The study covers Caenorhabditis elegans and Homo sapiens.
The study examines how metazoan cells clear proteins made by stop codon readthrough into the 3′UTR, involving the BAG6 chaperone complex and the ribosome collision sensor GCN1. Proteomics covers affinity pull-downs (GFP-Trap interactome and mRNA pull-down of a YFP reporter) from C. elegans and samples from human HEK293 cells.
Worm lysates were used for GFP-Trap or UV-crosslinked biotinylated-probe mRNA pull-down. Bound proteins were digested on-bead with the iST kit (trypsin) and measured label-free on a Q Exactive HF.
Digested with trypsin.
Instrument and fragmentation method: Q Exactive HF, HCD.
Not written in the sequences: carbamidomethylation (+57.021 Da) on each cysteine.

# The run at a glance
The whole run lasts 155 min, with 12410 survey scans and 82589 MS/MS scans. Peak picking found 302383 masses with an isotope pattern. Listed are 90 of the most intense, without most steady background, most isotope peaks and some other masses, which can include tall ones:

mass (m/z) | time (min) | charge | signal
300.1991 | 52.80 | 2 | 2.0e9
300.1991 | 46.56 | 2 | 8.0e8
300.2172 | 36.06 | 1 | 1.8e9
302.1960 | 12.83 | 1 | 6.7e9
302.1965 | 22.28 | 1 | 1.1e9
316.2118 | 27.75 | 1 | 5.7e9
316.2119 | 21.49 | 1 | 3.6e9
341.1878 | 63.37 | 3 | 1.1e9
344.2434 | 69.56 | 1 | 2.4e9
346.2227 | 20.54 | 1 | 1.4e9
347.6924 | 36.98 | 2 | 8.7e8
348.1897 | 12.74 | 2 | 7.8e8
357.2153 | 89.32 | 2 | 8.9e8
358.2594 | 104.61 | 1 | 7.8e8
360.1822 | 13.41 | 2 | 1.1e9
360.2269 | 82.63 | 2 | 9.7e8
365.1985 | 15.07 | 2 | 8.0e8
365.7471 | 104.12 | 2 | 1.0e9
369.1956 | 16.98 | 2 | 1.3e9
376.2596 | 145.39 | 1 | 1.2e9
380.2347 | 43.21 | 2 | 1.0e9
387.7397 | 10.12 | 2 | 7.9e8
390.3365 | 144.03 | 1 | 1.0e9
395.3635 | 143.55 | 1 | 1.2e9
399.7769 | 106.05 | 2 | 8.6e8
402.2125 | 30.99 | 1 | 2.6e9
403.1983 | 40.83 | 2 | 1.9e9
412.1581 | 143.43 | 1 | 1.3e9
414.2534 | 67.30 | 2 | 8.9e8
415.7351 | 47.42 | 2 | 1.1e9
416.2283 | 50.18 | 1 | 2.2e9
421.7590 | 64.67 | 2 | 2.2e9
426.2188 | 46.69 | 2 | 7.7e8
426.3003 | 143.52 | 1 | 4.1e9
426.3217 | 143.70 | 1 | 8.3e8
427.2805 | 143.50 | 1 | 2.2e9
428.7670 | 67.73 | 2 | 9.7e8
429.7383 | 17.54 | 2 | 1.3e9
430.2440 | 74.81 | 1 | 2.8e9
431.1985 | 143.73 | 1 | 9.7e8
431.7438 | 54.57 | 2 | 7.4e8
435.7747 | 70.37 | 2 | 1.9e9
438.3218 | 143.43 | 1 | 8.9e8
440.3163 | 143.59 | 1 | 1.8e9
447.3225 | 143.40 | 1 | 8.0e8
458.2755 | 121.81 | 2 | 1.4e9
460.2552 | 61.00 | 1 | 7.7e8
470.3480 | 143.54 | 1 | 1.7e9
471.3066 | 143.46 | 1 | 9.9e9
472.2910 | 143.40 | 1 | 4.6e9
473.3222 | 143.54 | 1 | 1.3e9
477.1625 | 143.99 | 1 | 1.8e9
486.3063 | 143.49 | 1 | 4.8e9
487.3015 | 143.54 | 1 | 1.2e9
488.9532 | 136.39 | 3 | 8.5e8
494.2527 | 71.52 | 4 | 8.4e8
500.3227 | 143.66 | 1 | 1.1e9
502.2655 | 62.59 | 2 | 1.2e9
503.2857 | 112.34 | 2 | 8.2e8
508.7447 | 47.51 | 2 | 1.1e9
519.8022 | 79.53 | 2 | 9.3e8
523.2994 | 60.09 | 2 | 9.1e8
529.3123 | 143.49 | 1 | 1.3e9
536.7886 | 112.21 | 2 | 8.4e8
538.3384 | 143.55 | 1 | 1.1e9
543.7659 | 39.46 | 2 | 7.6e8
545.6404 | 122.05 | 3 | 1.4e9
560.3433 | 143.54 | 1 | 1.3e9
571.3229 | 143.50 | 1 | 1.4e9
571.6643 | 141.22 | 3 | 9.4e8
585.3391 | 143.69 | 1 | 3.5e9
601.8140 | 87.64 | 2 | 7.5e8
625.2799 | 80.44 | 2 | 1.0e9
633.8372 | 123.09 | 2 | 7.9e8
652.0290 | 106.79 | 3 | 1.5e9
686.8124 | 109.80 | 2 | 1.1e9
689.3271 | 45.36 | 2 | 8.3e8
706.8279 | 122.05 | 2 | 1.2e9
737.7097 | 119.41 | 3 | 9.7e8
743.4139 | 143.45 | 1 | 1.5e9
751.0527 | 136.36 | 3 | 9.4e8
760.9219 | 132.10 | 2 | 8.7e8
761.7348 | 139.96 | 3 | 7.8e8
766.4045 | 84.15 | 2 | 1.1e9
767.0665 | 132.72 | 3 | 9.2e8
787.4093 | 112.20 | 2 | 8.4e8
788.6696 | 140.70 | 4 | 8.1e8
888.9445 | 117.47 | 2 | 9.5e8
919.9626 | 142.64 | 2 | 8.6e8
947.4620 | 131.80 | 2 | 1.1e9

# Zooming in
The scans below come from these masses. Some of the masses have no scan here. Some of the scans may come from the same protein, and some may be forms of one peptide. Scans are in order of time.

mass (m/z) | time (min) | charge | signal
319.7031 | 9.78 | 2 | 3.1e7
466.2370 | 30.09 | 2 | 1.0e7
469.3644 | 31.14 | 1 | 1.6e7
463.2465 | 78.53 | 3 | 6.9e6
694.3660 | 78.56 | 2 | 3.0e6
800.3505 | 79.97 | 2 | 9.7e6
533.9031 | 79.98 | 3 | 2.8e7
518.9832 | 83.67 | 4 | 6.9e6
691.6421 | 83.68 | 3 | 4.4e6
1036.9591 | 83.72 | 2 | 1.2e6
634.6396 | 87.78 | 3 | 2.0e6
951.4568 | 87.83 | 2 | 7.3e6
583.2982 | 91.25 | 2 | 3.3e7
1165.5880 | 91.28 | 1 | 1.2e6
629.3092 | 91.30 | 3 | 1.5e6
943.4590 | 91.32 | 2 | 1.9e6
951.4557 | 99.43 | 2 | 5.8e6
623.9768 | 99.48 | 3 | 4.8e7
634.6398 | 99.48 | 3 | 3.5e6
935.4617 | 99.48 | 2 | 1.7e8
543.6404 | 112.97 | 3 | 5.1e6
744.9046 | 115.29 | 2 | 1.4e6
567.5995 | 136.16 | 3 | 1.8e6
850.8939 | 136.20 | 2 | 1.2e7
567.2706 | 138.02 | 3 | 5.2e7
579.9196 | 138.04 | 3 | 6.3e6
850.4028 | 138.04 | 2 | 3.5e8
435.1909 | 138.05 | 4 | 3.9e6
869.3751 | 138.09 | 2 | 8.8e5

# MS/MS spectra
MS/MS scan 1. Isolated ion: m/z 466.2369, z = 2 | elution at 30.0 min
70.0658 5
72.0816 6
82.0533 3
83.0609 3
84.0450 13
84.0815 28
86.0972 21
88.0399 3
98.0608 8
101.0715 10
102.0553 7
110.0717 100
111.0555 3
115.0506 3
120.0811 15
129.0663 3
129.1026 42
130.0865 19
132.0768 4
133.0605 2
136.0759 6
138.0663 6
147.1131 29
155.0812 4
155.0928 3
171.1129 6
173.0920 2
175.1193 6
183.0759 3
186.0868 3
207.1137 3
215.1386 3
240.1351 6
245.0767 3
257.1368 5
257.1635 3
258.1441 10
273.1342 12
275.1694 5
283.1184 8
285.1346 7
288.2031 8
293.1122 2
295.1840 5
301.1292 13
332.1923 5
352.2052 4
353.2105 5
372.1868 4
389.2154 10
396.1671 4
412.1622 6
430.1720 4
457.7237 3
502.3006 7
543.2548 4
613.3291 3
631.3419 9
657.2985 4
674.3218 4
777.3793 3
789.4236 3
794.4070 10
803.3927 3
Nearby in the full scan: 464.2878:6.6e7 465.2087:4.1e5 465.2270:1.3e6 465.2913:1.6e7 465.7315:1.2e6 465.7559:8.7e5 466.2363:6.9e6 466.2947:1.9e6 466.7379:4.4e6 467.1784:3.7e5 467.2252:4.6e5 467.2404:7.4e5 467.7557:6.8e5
Fragment assignments: -
Proposed peptide: not identified

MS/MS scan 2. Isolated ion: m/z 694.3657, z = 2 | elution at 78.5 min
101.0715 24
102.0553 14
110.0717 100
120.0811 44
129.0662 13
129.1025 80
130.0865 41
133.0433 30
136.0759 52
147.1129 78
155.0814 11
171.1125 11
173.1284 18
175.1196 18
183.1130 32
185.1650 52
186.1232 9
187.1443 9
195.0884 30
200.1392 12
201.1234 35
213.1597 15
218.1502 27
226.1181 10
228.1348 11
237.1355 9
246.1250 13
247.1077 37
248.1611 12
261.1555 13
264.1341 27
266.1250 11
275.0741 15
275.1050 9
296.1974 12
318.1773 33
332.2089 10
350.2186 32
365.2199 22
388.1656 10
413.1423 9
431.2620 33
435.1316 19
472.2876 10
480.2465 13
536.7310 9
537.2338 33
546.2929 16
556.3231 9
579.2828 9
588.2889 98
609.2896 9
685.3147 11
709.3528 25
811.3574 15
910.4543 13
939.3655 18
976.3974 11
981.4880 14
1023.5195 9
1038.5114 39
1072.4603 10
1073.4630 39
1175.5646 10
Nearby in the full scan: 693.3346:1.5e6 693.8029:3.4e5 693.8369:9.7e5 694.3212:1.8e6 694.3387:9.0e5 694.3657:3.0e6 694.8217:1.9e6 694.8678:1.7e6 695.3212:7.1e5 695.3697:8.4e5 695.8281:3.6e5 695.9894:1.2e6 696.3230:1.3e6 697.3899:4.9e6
Fragment assignments:
101.0715  internal GA-CO
102.0553  immonium E
110.0717  immonium H
120.0811  immonium F
129.0662  internal GA
129.1025  y(1)-H2O
130.0865  y(1)-NH3
147.1129  y(1)
185.1650  a(2)
195.0884  internal HG
200.1392  y(2)-H2O
201.1234  y(2)-NH3
213.1597  b(2)
218.1502  y(2)
237.1355  internal VH
266.1250  internal HGA
332.2089  b(3)-H2O
350.2186  b(3)
365.2199  y(3)
480.2465  y(4)
579.2828  y(11)-H2O^2
588.2889  y(11)^2
609.2896  y(5)
910.4543  y(8)
981.4880  y(9)
1023.5195  b(10)
1038.5114  y(10)
1175.5646  y(11)
Proposed peptide: LVHGATSIEDFAK [0.99]
Protein: Vacuolar protein sorting-associated protein 28 homolog (vps-28, Q9NA26)
Likely interfering peptide: QYCNIYDIGNK, charge 2, m/z 694.32; its peaks: y(2) 261.1555, y(3) 318.1773, y(4) 431.2620, y(5) 546.2929, y(6) 709.3528

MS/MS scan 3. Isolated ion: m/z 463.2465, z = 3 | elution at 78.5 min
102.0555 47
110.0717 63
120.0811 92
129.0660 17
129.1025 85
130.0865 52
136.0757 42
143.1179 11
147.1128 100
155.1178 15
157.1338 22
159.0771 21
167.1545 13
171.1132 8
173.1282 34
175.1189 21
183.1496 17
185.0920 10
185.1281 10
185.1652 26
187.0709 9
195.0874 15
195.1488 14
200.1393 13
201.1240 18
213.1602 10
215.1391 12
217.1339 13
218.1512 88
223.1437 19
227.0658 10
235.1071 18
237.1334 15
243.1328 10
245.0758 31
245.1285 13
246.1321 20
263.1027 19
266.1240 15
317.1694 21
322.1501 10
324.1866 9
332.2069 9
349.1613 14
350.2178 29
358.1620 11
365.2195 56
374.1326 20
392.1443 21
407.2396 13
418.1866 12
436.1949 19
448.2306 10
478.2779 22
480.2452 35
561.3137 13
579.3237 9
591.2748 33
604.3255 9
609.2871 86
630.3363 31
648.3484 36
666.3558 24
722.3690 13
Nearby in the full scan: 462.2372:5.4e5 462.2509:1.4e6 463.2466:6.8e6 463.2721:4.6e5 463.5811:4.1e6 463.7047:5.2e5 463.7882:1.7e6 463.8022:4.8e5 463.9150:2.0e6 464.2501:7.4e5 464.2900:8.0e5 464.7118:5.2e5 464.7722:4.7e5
Same neutral mass as scan 2, in a different charge state and at about the same time. Recurring here: scan 2's b(2), b(3), y(1), y(2), y(3), y(4) and y(5).
Fragment assignments:
102.0555  immonium E
110.0717  immonium H
120.0811  immonium F
129.0660  internal GA
129.1025  y(1)-H2O
130.0865  y(1)-NH3
147.1128  y(1)
185.1652  a(2)
195.0874  internal HG
195.1488  b(2)-H2O
200.1393  y(2)-H2O
201.1240  y(2)-NH3
213.1602  b(2)
215.1391  internal IE-CO
218.1512  y(2)
227.0658  internal ED-H2O
235.1071  internal DF-CO
237.1334  internal VH
243.1328  internal IE
245.0758  internal ED
263.1027  internal DF
266.1240  internal HGA
332.2069  b(3)-H2O
350.2178  b(3)
358.1620  internal IED
365.2195  y(3)
374.1326  internal EDF-H2O
392.1443  internal EDF
407.2396  b(4)
478.2779  b(5)
480.2452  y(4)
561.3137  b(6)-H2O
579.3237  b(6)
591.2748  y(5)-H2O
609.2871  y(5)
648.3484  b(7)-H2O
666.3558  b(7)
722.3690  y(6)
Proposed peptide: LVHGATSIEDFAK [0.99]
Protein: Vacuolar protein sorting-associated protein 28 homolog (vps-28, Q9NA26)

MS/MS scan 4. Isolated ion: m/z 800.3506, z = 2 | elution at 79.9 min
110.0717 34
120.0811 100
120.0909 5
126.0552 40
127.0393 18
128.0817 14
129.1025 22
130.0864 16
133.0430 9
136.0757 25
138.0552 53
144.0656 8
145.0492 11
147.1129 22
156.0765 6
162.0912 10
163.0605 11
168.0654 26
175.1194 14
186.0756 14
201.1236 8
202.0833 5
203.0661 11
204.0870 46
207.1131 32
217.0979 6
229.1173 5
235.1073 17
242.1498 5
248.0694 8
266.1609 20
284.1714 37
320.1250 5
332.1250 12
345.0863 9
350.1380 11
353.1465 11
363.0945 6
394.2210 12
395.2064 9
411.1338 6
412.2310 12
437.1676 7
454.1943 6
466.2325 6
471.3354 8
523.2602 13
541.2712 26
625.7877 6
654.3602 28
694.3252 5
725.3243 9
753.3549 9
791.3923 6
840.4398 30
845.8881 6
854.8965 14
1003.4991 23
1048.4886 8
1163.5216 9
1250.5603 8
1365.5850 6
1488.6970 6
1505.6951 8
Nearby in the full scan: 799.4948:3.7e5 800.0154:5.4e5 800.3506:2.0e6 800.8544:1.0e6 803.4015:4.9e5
Fragment assignments:
110.0717  immonium H
120.0811  immonium F
129.1025  y(1)-H2O
130.0864  y(1)-NH3
133.0430  immonium C(cam)
136.0757  immonium Y
147.1129  y(1)
203.0661  internal SD
207.1131  a(2)
217.0979  b(2)-H2O
235.1073  b(2)
248.0694  internal SC
266.1609  y(2)-H2O
284.1714  y(2)
332.1250  b(3)-H2O
345.0863  internal DSC-H2O
350.1380  b(3)
363.0945  internal DSC
394.2210  y(3)-H2O
395.2064  y(3)-NH3
411.1338  internal SCY
412.2310  y(3)
437.1676  b(4)
523.2602  y(4)-H2O
541.2712  y(4)
625.7877  y(9)^2
654.3602  y(5)
840.4398  y(6)
1003.4991  y(7)
1163.5216  y(8)
1250.5603  y(9)
1365.5850  y(10)
Proposed peptide: FSDSCYWIEQHK [0.99]
Protein: C-type lectin domain-containing protein (clec-266, H2KZ07)

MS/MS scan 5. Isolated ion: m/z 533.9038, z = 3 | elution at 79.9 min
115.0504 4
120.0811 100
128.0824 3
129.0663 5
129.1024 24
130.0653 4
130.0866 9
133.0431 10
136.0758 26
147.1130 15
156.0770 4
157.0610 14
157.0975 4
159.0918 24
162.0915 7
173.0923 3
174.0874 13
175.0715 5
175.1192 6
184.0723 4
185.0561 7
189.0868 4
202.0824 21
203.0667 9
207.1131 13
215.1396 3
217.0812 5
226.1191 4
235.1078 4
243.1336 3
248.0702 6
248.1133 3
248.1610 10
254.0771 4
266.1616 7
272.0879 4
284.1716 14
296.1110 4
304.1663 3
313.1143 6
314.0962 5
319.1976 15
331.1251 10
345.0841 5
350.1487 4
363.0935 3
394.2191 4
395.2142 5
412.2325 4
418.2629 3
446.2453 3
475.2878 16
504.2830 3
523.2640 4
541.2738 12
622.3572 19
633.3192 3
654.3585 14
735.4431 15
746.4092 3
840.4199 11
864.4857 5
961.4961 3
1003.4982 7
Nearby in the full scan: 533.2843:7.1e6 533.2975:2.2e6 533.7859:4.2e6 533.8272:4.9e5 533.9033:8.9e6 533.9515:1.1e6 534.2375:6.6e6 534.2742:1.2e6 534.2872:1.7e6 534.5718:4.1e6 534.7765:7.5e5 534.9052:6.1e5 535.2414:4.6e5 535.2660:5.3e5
The same neutral mass as scan 4, in a different charge state and at about the same time. Recurring here: scan 4's b(2), y(1), y(2), y(3), y(4), y(5) and y(7).
Fragment assignments:
120.0811  immonium F
129.1024  y(1)-H2O
130.0866  y(1)-NH3
133.0431  immonium C(cam)
136.0758  immonium Y
147.1130  y(1)
159.0918  immonium W
175.0715  internal SD-CO
185.0561  internal SD-H2O
203.0667  internal SD
207.1131  a(2)
215.1396  internal IE-CO
235.1078  b(2)
243.1336  internal IE
248.0702  internal SC
266.1616  y(2)-H2O
284.1716  y(2)
350.1487  internal YW
394.2191  y(3)-H2O
412.2325  y(3)
523.2640  y(4)-H2O
541.2738  y(4)
654.3585  y(5)
1003.4982  y(7)
Proposed peptide: FSDSCYWIEQHK [0.99]
Protein: C-type lectin domain-containing protein (clec-266, H2KZ07)
Likely interfering peptide: NSELFGVATK, charge 2, m/z 533.28; its peaks: b(2) 202.0824, y(2) 248.1610, y(3) 319.1976, b(3) 331.1251, y(4) 418.2629, y(5) 475.2878, y(6) 622.3572, y(7) 735.4431, y(8) 864.4857

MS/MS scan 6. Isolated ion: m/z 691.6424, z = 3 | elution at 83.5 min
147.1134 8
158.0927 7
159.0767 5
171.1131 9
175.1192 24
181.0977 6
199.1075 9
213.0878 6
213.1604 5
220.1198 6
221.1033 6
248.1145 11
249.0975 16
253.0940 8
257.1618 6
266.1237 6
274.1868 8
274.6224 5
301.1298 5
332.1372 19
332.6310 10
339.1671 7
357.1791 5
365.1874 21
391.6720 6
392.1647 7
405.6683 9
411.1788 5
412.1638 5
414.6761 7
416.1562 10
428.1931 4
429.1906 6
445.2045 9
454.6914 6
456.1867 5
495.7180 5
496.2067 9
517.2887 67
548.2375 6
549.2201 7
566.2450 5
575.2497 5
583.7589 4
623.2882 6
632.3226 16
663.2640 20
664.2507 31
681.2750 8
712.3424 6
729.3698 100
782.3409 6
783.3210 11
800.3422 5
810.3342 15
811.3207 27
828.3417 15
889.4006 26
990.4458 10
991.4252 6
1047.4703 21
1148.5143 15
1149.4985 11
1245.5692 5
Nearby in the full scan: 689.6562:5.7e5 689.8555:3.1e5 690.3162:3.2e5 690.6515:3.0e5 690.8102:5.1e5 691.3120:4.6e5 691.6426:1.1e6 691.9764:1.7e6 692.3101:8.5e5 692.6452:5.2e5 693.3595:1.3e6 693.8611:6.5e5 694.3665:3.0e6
Fragment assignments:
158.0927  y(1)-NH3
159.0767  internal TG
171.1131  internal PT-CO
175.1192  y(1)
181.0977  internal PT-H2O
199.1075  internal PT
213.0878  internal PD
248.1145  b(2)-H2O
249.0975  b(2)-NH3
253.0940  internal HD
257.1618  y(2)-NH3
266.1237  b(2)
274.1868  y(2)
274.6224  b(4)-H2O^2
301.1298  internal HY
332.1372  b(5)-H2O^2
332.6310  b(5)-NH3^2
357.1791  internal PTGT
365.1874  y(6)^2
405.6683  b(6)-H2O^2
411.1788  b(3)-H2O
412.1638  b(3)-NH3
414.6761  b(6)^2
416.1562  internal YHD
429.1906  b(3)
445.2045  y(7)^2
454.6914  b(7)-NH3^2
456.1867  internal PDGW
517.2887  y(4)
548.2375  b(4)-H2O
549.2201  b(4)-NH3
566.2450  b(4)
583.7589  b(10)-H2O^2
623.2882  y(11)^2
632.3226  y(5)
663.2640  b(5)-H2O
664.2507  b(5)-NH3
681.2750  b(5)
712.3424  y(6)-NH3
729.3698  y(6)
810.3342  b(6)-H2O
811.3207  b(6)-NH3
828.3417  b(6)
889.4006  y(7)
990.4458  y(8)
1047.4703  y(9)
1148.5143  y(10)
1245.5692  y(11)
Proposed peptide: QHYHDFPTGTCPDGWVR [0.99]
Protein: C-type lectin domain-containing protein (clec-266, H2KZ07)

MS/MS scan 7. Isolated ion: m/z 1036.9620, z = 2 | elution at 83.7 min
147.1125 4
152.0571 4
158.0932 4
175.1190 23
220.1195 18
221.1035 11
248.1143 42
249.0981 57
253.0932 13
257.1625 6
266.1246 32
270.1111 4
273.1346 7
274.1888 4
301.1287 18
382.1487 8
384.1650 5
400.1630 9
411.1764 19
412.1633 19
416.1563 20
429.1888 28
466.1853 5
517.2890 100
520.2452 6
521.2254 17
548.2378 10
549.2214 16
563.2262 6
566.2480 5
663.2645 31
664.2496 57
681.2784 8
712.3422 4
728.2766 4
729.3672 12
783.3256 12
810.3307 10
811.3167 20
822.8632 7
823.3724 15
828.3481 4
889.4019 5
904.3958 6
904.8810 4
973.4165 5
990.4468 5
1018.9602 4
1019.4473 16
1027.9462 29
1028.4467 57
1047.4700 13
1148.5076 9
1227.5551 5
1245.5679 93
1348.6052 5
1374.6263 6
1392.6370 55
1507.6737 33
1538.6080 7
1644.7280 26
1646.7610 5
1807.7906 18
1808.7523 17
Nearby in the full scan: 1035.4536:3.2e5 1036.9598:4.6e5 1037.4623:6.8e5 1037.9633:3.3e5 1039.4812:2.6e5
The same neutral mass as scan 6, in a different charge state and at about the same time. The peaks in common include scan 6's y(2), y(4), y(6), y(7), y(8), y(9), y(10) and y(11).
Fragment assignments:
158.0932  y(1)-NH3
175.1190  y(1)
248.1143  b(2)-H2O
249.0981  b(2)-NH3
253.0932  internal HD
257.1625  y(2)-NH3
266.1246  b(2)
270.1111  internal PDG
273.1346  internal HY-CO
274.1888  y(2)
301.1287  internal HY
400.1630  internal HDF
411.1764  b(3)-H2O
412.1633  b(3)-NH3
416.1563  internal YHD
429.1888  b(3)
517.2890  y(4)
548.2378  b(4)-H2O
549.2214  b(4)-NH3
563.2262  internal YHDF
566.2480  b(4)
663.2645  b(5)-H2O
664.2496  b(5)-NH3
681.2784  b(5)
712.3422  y(6)-NH3
729.3672  y(6)
810.3307  b(6)-H2O
811.3167  b(6)-NH3
822.8632  y(14)^2
828.3481  b(6)
889.4019  y(7)
904.3958  y(15)^2
973.4165  y(8)-NH3
990.4468  y(8)
1027.9462  prec-H2O^2
1028.4467  prec-NH3^2
1047.4700  y(9)
1148.5076  y(10)
1227.5551  y(11)-H2O
1245.5679  y(11)
1374.6263  y(12)-H2O
1392.6370  y(12)
1507.6737  y(13)
1538.6080  b(13)-H2O
1644.7280  y(14)
1807.7906  y(15)
Proposed peptide: QHYHDFPTGTCPDGWVR [0.99]
Protein: C-type lectin domain-containing protein (clec-266, H2KZ07)

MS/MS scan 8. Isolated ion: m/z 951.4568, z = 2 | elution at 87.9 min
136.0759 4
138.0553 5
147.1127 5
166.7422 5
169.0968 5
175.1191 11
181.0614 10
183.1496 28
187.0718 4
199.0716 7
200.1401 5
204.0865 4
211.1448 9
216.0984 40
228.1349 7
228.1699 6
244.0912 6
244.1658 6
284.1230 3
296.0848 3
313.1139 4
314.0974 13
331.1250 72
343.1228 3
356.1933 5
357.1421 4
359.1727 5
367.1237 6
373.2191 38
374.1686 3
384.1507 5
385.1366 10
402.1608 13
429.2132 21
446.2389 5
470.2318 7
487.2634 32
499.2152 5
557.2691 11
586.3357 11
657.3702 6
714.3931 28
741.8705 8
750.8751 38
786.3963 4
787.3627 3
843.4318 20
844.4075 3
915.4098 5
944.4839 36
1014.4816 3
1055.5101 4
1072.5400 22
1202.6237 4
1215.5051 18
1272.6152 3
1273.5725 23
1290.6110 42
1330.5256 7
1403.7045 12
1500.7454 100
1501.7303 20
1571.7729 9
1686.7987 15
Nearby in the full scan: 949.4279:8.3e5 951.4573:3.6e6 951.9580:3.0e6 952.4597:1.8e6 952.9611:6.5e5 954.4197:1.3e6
Fragment assignments:
169.0968  internal AP
175.1191  y(1)
183.1496  internal PI-CO
187.0718  internal DA
199.0716  b(2)-NH3
211.1448  internal PI
216.0984  b(2)
228.1349  internal GAV
244.0912  internal QD
284.1230  internal DAP
313.1139  b(3)-H2O
314.0974  b(3)-NH3
331.1250  b(3)
356.1933  y(3)-NH3
373.2191  y(3)
374.1686  a(4)
384.1507  b(4)-H2O
385.1366  b(4)-NH3
402.1608  b(4)
429.2132  internal PIW[+31.9898]
470.2318  y(4)-NH3
487.2634  y(4)
499.2152  b(5)
557.2691  internal PIW[+31.9898]Q
586.3357  y(5)
657.3702  y(6)
714.3931  y(7)
741.8705  y(13)-H2O^2
750.8751  y(13)^2
786.3963  y(14)^2
787.3627  internal PIW[+31.9898]QTE
843.4318  y(8)
944.4839  y(9)
1055.5101  y(10)-NH3
1072.5400  y(10)
1273.5725  y(11)-NH3
1290.6110  y(11)
1403.7045  y(12)
1500.7454  y(13)
1571.7729  y(14)
1686.7987  y(15)
Proposed peptide: SQDAPIW[+31.9898]QTEGAVNPTR [0.90]
Protein: C-type lectin domain-containing protein (clec-266, H2KZ07)

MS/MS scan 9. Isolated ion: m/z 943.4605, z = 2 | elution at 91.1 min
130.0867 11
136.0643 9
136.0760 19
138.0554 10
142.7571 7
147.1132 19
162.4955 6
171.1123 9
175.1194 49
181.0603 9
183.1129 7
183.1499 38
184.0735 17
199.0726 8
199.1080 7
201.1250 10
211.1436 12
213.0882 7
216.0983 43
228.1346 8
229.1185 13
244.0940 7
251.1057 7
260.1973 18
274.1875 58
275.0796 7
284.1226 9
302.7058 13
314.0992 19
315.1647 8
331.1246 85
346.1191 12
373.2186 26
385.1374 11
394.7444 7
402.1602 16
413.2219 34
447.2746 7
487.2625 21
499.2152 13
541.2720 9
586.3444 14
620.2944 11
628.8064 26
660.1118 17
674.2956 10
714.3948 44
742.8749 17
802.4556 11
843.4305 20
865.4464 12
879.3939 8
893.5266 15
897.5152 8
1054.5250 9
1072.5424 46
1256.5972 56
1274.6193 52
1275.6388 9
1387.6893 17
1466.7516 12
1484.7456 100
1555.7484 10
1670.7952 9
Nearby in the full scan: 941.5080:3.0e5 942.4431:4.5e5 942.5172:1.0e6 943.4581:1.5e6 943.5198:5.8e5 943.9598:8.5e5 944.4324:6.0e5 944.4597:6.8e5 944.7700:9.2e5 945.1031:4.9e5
Relative to scan 8, the neutral mass is about 15.99 Da lighter. The peaks in common include that scan's b(4), b(5), y(1), y(3), y(4), y(7), y(8) and y(10). Moved by the same mass, divided by the ion's charge: scan 8's y(11) to 1274.6193, y(12) to 1387.6893, y(13) to 1484.7456, y(13)^2 to 742.8749, y(15) to 1670.7952.
Fragment assignments:
171.1123  internal AV
175.1194  y(1)
183.1499  internal PI-CO
199.0726  b(2)-NH3
199.1080  internal PT
211.1436  internal PI
216.0983  b(2)
228.1346  internal GAV
244.0940  internal QD
284.1226  internal DAP
314.0992  b(3)-NH3
331.1246  b(3)
373.2186  y(3)
385.1374  b(4)-NH3
402.1602  b(4)
413.2219  y(8)-H2O^2
487.2625  y(4)
499.2152  b(5)
628.8064  y(11)-H2O^2
714.3948  y(7)
742.8749  y(13)^2
843.4305  y(8)
1054.5250  y(10)-H2O
1072.5424  y(10)
1256.5972  y(11)-H2O
1274.6193  y(11)
1387.6893  y(12)
1466.7516  y(13)-H2O
1484.7456  y(13)
1670.7952  y(15)
Proposed peptide: SQDAPIW[+15.9949]QTEGAVNPTR [0.90]
Protein: C-type lectin domain-containing protein (clec-266, H2KZ07)

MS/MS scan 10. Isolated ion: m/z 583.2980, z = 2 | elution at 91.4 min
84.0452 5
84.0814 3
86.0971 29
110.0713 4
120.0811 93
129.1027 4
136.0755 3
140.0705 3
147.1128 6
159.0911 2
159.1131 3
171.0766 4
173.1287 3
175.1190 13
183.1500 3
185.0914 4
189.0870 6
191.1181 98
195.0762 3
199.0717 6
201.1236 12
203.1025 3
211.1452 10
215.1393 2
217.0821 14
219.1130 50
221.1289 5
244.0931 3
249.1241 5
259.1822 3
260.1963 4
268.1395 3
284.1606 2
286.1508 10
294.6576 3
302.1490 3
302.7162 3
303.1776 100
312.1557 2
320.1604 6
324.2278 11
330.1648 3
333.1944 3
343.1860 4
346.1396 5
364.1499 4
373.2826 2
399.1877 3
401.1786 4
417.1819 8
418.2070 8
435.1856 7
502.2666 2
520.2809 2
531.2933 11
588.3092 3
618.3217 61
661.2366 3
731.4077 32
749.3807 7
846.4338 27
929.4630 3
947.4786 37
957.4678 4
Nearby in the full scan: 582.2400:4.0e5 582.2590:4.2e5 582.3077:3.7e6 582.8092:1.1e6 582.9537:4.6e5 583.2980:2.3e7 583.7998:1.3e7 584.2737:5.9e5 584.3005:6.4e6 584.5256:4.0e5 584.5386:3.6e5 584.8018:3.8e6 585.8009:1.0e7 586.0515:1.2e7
Fragment assignments:
84.0452  immonium Q-NH3
86.0971  immonium L/I
120.0811  immonium F
173.1287  internal IS-CO
175.1190  y(1)
189.0870  internal TD-CO
191.1181  a(2)
199.0717  internal TD-H2O
201.1236  internal IS
217.0821  internal TD
219.1130  b(2)
221.1289  internal FT-CO
244.0931  internal DQ
249.1241  internal FT
286.1508  y(2)-NH3
302.1490  b(3)-H2O
303.1776  y(2)
312.1557  internal TDI-H2O
320.1604  b(3)
330.1648  internal TDI
346.1396  internal FTD-H2O
364.1499  internal FTD
401.1786  y(3)-NH3
417.1819  b(4)-H2O
418.2070  y(3)
435.1856  b(4)
531.2933  y(4)
618.3217  y(5)
731.4077  y(6)
846.4338  y(7)
929.4630  y(8)-H2O
947.4786  y(8)
Proposed peptide: AFTDISLDQR [0.99]
Protein: C-type lectin domain-containing protein (clec-266, H2KZ07)

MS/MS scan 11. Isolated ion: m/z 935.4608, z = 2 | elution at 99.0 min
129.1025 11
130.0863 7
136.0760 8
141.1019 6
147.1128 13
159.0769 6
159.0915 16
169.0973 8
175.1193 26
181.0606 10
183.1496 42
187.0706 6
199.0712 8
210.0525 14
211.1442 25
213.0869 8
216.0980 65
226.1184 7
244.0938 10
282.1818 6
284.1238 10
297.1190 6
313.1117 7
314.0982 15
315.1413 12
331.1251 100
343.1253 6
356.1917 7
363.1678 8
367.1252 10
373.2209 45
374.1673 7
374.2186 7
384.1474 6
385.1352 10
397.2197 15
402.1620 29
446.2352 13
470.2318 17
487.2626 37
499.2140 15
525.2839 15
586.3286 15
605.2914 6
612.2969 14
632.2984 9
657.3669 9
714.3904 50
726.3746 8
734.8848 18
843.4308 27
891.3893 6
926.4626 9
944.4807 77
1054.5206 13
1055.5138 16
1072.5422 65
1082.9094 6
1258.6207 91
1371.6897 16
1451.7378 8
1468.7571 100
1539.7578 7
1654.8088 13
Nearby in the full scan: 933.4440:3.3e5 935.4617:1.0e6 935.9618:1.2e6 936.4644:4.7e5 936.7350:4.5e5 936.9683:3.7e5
Compared with scan 9, this peptide measures about 16.00 Da lighter. The peaks in common include scan 9's b(4), b(5), y(1), y(3), y(4), y(7), y(8) and y(10). Moved by the same mass, divided by the ion's charge: that scan's y(11) to 1258.6207, y(12) to 1371.6897, y(13) to 1468.7571, y(13)^2 to 734.8848, y(15) to 1654.8088.
Fragment assignments:
141.1019  internal AP-CO
159.0769  internal DA-CO
159.0915  immonium W
169.0973  internal AP
175.1193  y(1)
183.1496  internal PI-CO
187.0706  internal DA
199.0712  b(2)-NH3
211.1442  internal PI
216.0980  b(2)
244.0938  internal QD
282.1818  internal API
284.1238  internal DAP
313.1117  b(3)-H2O
314.0982  b(3)-NH3
331.1251  b(3)
356.1917  y(3)-NH3
373.2209  y(3)
374.1673  a(4)
384.1474  b(4)-H2O
385.1352  b(4)-NH3
402.1620  b(4)
470.2318  y(4)-NH3
487.2626  y(4)
499.2140  b(5)
525.2839  internal PIWQ
586.3286  y(5)
612.2969  b(6)
657.3669  y(6)
714.3904  y(7)
726.3746  y(13)-NH3^2
734.8848  y(13)^2
843.4308  y(8)
926.4626  prec-H2O^2
944.4807  y(9)
1054.5206  y(10)-H2O
1055.5138  y(10)-NH3
1072.5422  y(10)
1258.6207  y(11)
1371.6897  y(12)
1451.7378  y(13)-NH3
1468.7571  y(13)
1654.8088  y(15)
Proposed peptide: SQDAPIWQTEGAVNPTR [0.99]
Protein: C-type lectin domain-containing protein (clec-266, H2KZ07)

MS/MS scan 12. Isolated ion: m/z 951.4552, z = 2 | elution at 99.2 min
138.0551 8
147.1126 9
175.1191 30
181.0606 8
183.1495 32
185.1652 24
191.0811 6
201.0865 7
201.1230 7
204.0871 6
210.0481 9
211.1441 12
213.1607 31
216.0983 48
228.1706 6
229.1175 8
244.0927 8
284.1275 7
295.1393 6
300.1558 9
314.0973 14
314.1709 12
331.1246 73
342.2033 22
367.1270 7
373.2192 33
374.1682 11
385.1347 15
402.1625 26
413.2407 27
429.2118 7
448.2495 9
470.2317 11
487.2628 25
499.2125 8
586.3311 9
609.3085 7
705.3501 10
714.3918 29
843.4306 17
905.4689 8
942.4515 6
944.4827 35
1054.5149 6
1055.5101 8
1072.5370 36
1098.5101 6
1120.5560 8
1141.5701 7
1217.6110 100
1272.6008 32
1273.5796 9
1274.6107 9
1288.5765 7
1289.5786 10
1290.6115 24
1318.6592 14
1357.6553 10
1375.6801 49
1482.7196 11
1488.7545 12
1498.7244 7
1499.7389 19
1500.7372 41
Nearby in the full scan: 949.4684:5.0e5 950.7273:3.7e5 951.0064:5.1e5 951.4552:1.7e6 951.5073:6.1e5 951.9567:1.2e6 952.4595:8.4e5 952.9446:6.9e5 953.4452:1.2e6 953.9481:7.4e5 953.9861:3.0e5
Same precursor as scan 8, but 11 min later. The peaks in common include that scan's y(4), y(5), y(7), y(8), y(9), y(10), y(11) and y(13).
Fragment assignments:
175.1191  y(1)
183.1495  internal PI-CO
211.1441  internal PI
216.0983  b(2)
244.0927  internal QD
314.0973  b(3)-NH3
331.1246  b(3)
373.2192  y(3)
374.1682  a(4)
385.1347  b(4)-NH3
402.1625  b(4)
429.2118  internal PIW[+31.9898]
470.2317  y(4)-NH3
487.2628  y(4)
499.2125  b(5)
586.3311  y(5)
714.3918  y(7)
843.4306  y(8)
942.4515  prec-H2O^2
944.4827  y(9)
1055.5101  y(10)-NH3
1072.5370  y(10)
1272.6008  y(11)-H2O
1273.5796  y(11)-NH3
1290.6115  y(11)
1482.7196  y(13)-H2O
1500.7372  y(13)
Proposed peptide: SQDAPIW[+31.9898]QTEGAVNPTR [0.90]
Protein: C-type lectin domain-containing protein (clec-266, H2KZ07)

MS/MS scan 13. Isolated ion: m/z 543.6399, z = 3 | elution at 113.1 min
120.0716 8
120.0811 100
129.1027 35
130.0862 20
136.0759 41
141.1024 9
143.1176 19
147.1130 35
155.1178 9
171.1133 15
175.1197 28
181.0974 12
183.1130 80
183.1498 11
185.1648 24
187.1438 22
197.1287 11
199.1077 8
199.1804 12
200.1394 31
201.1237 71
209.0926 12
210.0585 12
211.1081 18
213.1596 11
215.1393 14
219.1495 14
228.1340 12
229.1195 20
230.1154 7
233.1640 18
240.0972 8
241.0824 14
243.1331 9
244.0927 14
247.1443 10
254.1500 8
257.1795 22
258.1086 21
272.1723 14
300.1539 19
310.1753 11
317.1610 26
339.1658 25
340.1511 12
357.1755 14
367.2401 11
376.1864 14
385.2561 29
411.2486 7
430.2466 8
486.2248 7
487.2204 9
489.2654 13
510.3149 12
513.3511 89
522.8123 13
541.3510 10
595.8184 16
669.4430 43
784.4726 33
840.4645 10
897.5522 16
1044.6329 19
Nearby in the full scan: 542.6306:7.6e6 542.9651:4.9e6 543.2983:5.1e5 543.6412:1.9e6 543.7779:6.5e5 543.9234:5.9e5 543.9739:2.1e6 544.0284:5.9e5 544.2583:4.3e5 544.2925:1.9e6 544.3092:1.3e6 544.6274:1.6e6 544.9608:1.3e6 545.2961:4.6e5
Fragment assignments:
120.0811  immonium F
129.1027  y(1)-H2O
130.0862  y(1)-NH3
147.1130  y(1)
197.1287  internal VP
200.1394  y(3)-NH3^2
201.1237  a(2)
211.1081  b(2)-H2O
219.1495  internal VF-CO
228.1340  internal VQ
229.1195  b(2)
230.1154  internal QE-CO
240.0972  internal QE-H2O
247.1443  internal VF
254.1500  internal GVP
257.1795  y(4)^2
258.1086  internal QE
339.1658  b(3)-H2O
340.1511  b(3)-NH3
357.1755  b(3)
376.1864  internal EVF
486.2248  b(4)
513.3511  y(4)
522.8123  y(9)^2
669.4430  y(6)
784.4726  y(7)
897.5522  y(8)
1044.6329  y(9)
Proposed peptide: EVQEVFLDGVPIRK [0.99]
Protein: Vacuolar protein sorting-associated protein 45 (vps-45, H2KYN0)

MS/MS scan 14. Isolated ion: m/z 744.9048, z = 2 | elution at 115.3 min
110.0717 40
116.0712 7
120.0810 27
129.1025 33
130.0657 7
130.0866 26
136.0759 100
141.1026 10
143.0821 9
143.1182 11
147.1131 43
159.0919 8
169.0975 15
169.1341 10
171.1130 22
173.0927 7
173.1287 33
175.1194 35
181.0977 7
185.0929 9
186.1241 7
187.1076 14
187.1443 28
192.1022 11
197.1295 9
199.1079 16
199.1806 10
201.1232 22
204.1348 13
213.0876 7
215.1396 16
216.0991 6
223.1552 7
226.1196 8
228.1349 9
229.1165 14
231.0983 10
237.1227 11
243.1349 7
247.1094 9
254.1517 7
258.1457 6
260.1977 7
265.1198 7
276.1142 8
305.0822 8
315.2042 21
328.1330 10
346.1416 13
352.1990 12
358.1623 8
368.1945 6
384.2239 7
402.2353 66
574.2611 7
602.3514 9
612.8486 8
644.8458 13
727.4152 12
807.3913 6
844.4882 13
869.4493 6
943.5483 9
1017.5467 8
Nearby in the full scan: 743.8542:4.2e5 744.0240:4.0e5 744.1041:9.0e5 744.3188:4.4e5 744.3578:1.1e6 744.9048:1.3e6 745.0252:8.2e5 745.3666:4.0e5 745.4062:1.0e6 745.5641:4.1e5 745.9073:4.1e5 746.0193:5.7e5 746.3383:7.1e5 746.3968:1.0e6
Fragment assignments:
129.1025  y(1)-H2O
130.0866  y(1)-NH3
147.1131  y(1)
173.1287  a(2)
186.1241  y(2)-H2O
187.1076  y(2)-NH3
201.1232  b(2)
204.1348  y(2)
328.1330  internal PTM[+15.9949]-H2O
346.1416  internal PTM[+15.9949]
384.2239  y(4)-H2O
402.2353  y(4)
602.3514  y(6)
612.8486  y(12)-CH4SO^2
644.8458  y(12)^2
869.4493  b(8)-H2O
943.5483  y(9)
Proposed peptide: SLPTM[+15.9949]VEITVPTGK [0.99]
Protein: Serine/threonine-protein phosphatase 5 (pph-5, Q9NES8)

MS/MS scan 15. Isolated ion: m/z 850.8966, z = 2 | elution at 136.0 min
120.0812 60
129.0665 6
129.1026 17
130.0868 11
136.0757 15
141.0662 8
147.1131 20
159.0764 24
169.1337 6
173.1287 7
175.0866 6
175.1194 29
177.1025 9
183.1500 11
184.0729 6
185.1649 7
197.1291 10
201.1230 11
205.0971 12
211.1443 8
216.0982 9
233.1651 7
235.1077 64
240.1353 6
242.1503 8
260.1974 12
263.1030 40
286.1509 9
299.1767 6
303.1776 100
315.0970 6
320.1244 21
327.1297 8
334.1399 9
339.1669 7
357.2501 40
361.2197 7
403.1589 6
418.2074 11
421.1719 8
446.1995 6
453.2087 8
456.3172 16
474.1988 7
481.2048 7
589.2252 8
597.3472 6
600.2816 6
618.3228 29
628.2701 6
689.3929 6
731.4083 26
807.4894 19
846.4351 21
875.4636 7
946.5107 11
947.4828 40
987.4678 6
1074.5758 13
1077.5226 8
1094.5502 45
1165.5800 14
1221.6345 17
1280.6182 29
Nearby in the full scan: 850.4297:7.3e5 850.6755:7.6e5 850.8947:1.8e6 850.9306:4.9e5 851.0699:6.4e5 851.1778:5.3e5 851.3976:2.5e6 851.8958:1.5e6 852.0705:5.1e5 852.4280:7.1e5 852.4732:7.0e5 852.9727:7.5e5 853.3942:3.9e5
Compared with scan 10, this peptide measures about 535.20 Da heavier. The peaks in common include that scan's y(1), y(2), y(3), y(5), y(6), y(7) and y(8).
Fragment assignments:
120.0812  immonium F
141.0662  internal GT-H2O
159.0764  internal GT
173.1287  internal IS-CO
175.1194  y(1)
177.1025  internal FG-CO
201.1230  internal IS
205.0971  internal FG
235.1077  a(2)
263.1030  b(2)
286.1509  y(2)-NH3
303.1776  y(2)
320.1244  b(3)
334.1399  internal N[+0.9840]AF
403.1589  b(4)-H2O
418.2074  y(3)
421.1719  b(4)
589.2252  b(6)-H2O
618.3228  y(5)
731.4083  y(6)
846.4351  y(7)
947.4828  y(8)
1077.5226  y(9)-NH3
1094.5502  y(9)
1165.5800  y(10)
1280.6182  y(11)
Proposed peptide: DFGTN[+0.9840]AFTDISLDQR [0.99]
Protein: C-type lectin domain-containing protein (clec-266, H2KZ07)

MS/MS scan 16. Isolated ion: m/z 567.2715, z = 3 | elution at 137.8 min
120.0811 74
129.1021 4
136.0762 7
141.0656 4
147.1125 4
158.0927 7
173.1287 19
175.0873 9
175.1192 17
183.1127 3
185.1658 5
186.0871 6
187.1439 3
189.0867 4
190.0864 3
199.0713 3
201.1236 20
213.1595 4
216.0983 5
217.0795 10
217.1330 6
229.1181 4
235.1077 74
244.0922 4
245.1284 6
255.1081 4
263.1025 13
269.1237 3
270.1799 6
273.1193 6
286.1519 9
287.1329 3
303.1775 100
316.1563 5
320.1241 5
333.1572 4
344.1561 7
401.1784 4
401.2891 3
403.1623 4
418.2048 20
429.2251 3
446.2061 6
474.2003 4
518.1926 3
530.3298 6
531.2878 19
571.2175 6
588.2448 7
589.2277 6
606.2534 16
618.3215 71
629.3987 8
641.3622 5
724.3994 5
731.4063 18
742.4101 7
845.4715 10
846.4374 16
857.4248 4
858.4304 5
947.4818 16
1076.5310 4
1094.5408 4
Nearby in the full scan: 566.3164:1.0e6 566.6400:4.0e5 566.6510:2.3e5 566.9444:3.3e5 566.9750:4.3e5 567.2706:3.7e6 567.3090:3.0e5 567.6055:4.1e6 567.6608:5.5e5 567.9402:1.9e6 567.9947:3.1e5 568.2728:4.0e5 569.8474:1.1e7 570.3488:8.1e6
Relative to scan 15, this peptide measures about 0.99 Da lighter. Recurring here: scan 15's y(1), y(2), y(3), y(5), y(6), y(7), y(8) and y(9).
Fragment assignments:
120.0811  immonium F
158.0927  y(1)-NH3
173.1287  internal IS-CO
175.1192  y(1)
183.1127  internal IS-H2O
186.0871  internal NA
201.1236  internal IS
216.0983  internal TN
229.1181  internal DI
235.1077  a(2)
244.0922  internal DQ
255.1081  internal GTN-H2O
263.1025  b(2)
269.1237  internal TNA-H2O
273.1193  internal GTN
286.1519  y(2)-NH3
287.1329  internal TNA
303.1775  y(2)
320.1241  b(3)
333.1572  internal NAF
344.1561  internal GTNA
401.1784  y(3)-NH3
403.1623  b(4)-H2O
418.2048  y(3)
518.1926  b(5)-NH3
531.2878  y(4)
588.2448  b(6)-H2O
589.2277  b(6)-NH3
606.2534  b(6)
618.3215  y(5)
731.4063  y(6)
846.4374  y(7)
947.4818  y(8)
1076.5310  y(9)-H2O
1094.5408  y(9)
Proposed peptide: DFGTNAFTDISLDQR [0.99]
Protein: C-type lectin domain-containing protein (clec-266, H2KZ07)

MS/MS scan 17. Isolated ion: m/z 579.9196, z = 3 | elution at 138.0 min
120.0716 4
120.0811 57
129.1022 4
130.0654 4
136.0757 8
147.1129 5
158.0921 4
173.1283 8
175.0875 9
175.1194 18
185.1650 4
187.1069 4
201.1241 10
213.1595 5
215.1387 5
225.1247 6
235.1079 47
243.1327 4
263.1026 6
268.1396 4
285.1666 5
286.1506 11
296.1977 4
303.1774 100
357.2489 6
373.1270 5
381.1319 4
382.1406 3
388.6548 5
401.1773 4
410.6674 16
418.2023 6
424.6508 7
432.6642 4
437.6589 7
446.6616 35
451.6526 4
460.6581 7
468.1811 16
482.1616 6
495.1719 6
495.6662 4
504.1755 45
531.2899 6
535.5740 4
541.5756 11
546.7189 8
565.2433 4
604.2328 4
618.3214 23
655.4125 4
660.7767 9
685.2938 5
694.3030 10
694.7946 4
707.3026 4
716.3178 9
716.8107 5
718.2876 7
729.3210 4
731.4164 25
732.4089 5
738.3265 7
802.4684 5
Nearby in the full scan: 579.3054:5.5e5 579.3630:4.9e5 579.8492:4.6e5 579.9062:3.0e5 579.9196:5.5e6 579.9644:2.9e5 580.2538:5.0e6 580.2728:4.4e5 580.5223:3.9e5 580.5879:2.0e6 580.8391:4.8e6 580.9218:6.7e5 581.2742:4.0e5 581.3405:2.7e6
Against scan 16, this peptide measures about 37.94 Da heavier. Shared peaks include scan 16's b(2), y(1), y(2), y(3), y(4) and y(5).
Fragment assignments:
120.0811  immonium F
158.0921  y(1)-NH3
173.1283  internal IS-CO
175.1194  y(1)
201.1241  internal IS
235.1079  a(2)
263.1026  b(2)
285.1666  y(2)-H2O
286.1506  y(2)-NH3
303.1774  y(2)
401.1773  y(3)-NH3
418.2023  y(3)
531.2899  y(4)
541.5756  y(14)^3
618.3214  y(5)
729.3210  y(13)-H2O^2
738.3265  y(13)^2
Proposed peptide: DFGTNAFTDISLDQR, carrying a calcium ion in place of two protons (+37.947 Da) at an undetermined site [0.90]
Protein: C-type lectin domain-containing protein (clec-266, H2KZ07)

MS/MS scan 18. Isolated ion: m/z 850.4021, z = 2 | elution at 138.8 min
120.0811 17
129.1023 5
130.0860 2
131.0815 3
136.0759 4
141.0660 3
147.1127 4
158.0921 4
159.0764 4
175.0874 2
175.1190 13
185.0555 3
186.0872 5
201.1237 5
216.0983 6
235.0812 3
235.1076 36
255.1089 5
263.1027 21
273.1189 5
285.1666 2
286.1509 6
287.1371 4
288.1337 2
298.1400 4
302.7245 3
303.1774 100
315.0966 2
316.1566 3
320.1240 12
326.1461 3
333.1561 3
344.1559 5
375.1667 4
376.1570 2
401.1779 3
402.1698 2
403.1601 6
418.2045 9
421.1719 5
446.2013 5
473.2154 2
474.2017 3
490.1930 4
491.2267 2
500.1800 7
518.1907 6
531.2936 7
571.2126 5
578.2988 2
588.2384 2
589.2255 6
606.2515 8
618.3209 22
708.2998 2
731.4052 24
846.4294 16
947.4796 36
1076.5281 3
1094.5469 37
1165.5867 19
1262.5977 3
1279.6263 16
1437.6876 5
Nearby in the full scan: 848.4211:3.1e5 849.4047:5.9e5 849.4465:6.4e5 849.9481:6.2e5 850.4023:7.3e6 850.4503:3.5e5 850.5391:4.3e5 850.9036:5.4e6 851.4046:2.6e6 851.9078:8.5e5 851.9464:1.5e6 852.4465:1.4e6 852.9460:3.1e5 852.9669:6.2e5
The same neutral mass as scan 16, at another charge. The peaks in common include scan 16's y(2), y(3), y(4), y(5), y(6), y(7), y(8) and y(9).
Fragment assignments:
120.0811  immonium F
131.0815  internal GT-CO
141.0660  internal GT-H2O
158.0921  y(1)-NH3
159.0764  internal GT
175.1190  y(1)
186.0872  internal NA
201.1237  internal IS
216.0983  internal TN
235.1076  a(2)
255.1089  internal GTN-H2O
263.1027  b(2)
273.1189  internal GTN
285.1666  y(2)-H2O
286.1509  y(2)-NH3
287.1371  internal TNA
303.1774  y(2)
320.1240  b(3)
333.1561  internal NAF
344.1559  internal GTNA
401.1779  y(3)-NH3
403.1601  b(4)-H2O
418.2045  y(3)
421.1719  b(4)
518.1907  b(5)-NH3
531.2936  y(4)
588.2384  b(6)-H2O
589.2255  b(6)-NH3
606.2515  b(6)
618.3209  y(5)
731.4052  y(6)
846.4294  y(7)
947.4796  y(8)
1076.5281  y(9)-H2O
1094.5469  y(9)
1165.5867  y(10)
1262.5977  y(11)-NH3
1279.6263  y(11)
1437.6876  y(13)
Proposed peptide: DFGTNAFTDISLDQR [0.99]
Protein: C-type lectin domain-containing protein (clec-266, H2KZ07)

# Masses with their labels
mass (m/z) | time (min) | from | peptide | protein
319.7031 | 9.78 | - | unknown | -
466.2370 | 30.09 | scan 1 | unknown | -
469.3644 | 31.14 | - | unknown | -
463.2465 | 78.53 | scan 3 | LVHGATSIEDFAK | vps-28
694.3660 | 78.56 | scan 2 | LVHGATSIEDFAK | vps-28
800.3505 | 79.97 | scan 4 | FSDSCYWIEQHK | clec-266
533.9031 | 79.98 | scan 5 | FSDSCYWIEQHK | clec-266
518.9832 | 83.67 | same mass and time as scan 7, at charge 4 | QHYHDFPTGTCPDGWVR | clec-266
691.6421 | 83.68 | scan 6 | QHYHDFPTGTCPDGWVR | clec-266
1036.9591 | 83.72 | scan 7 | QHYHDFPTGTCPDGWVR | clec-266
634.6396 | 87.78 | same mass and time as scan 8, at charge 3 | SQDAPIW[+31.9898]QTEGAVNPTR | clec-266
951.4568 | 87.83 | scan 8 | SQDAPIW[+31.9898]QTEGAVNPTR | clec-266
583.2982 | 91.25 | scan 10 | AFTDISLDQR | clec-266
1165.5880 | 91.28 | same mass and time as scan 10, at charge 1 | AFTDISLDQR | clec-266
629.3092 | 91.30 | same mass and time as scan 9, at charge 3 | SQDAPIW[+15.9949]QTEGAVNPTR | clec-266
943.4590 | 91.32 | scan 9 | SQDAPIW[+15.9949]QTEGAVNPTR | clec-266
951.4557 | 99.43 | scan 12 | SQDAPIW[+31.9898]QTEGAVNPTR | clec-266
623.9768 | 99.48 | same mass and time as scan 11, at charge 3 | SQDAPIWQTEGAVNPTR | clec-266
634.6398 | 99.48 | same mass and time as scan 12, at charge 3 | SQDAPIW[+31.9898]QTEGAVNPTR | clec-266
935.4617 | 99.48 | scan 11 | SQDAPIWQTEGAVNPTR | clec-266
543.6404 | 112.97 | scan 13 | EVQEVFLDGVPIRK | vps-45
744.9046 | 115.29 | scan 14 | SLPTM[+15.9949]VEITVPTGK | pph-5
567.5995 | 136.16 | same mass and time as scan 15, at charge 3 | DFGTN[+0.9840]AFTDISLDQR | clec-266
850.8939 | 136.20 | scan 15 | DFGTN[+0.9840]AFTDISLDQR | clec-266
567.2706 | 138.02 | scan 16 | DFGTNAFTDISLDQR | clec-266
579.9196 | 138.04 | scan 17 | DFGTNAFTDISLDQR plus a calcium ion in place of two protons (+37.947 Da), site not determined | clec-266
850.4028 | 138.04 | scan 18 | DFGTNAFTDISLDQR | clec-266
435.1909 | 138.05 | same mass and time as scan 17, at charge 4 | DFGTNAFTDISLDQR with a calcium ion in place of two protons (+37.947 Da) (unlocalised) | clec-266
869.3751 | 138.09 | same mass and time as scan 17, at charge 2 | DFGTNAFTDISLDQR, carrying a calcium ion in place of two protons (+37.947 Da) at an undetermined site | clec-266

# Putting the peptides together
- Scans 4, 5, 6, 7, 8, 9, 10, 11, 12, 15, 16, 17 and 18: 5 peptides of C-type lectin domain-containing protein (clec-266, H2KZ07). These scans cover residues 69-112 and 164-180 of its 248 residues.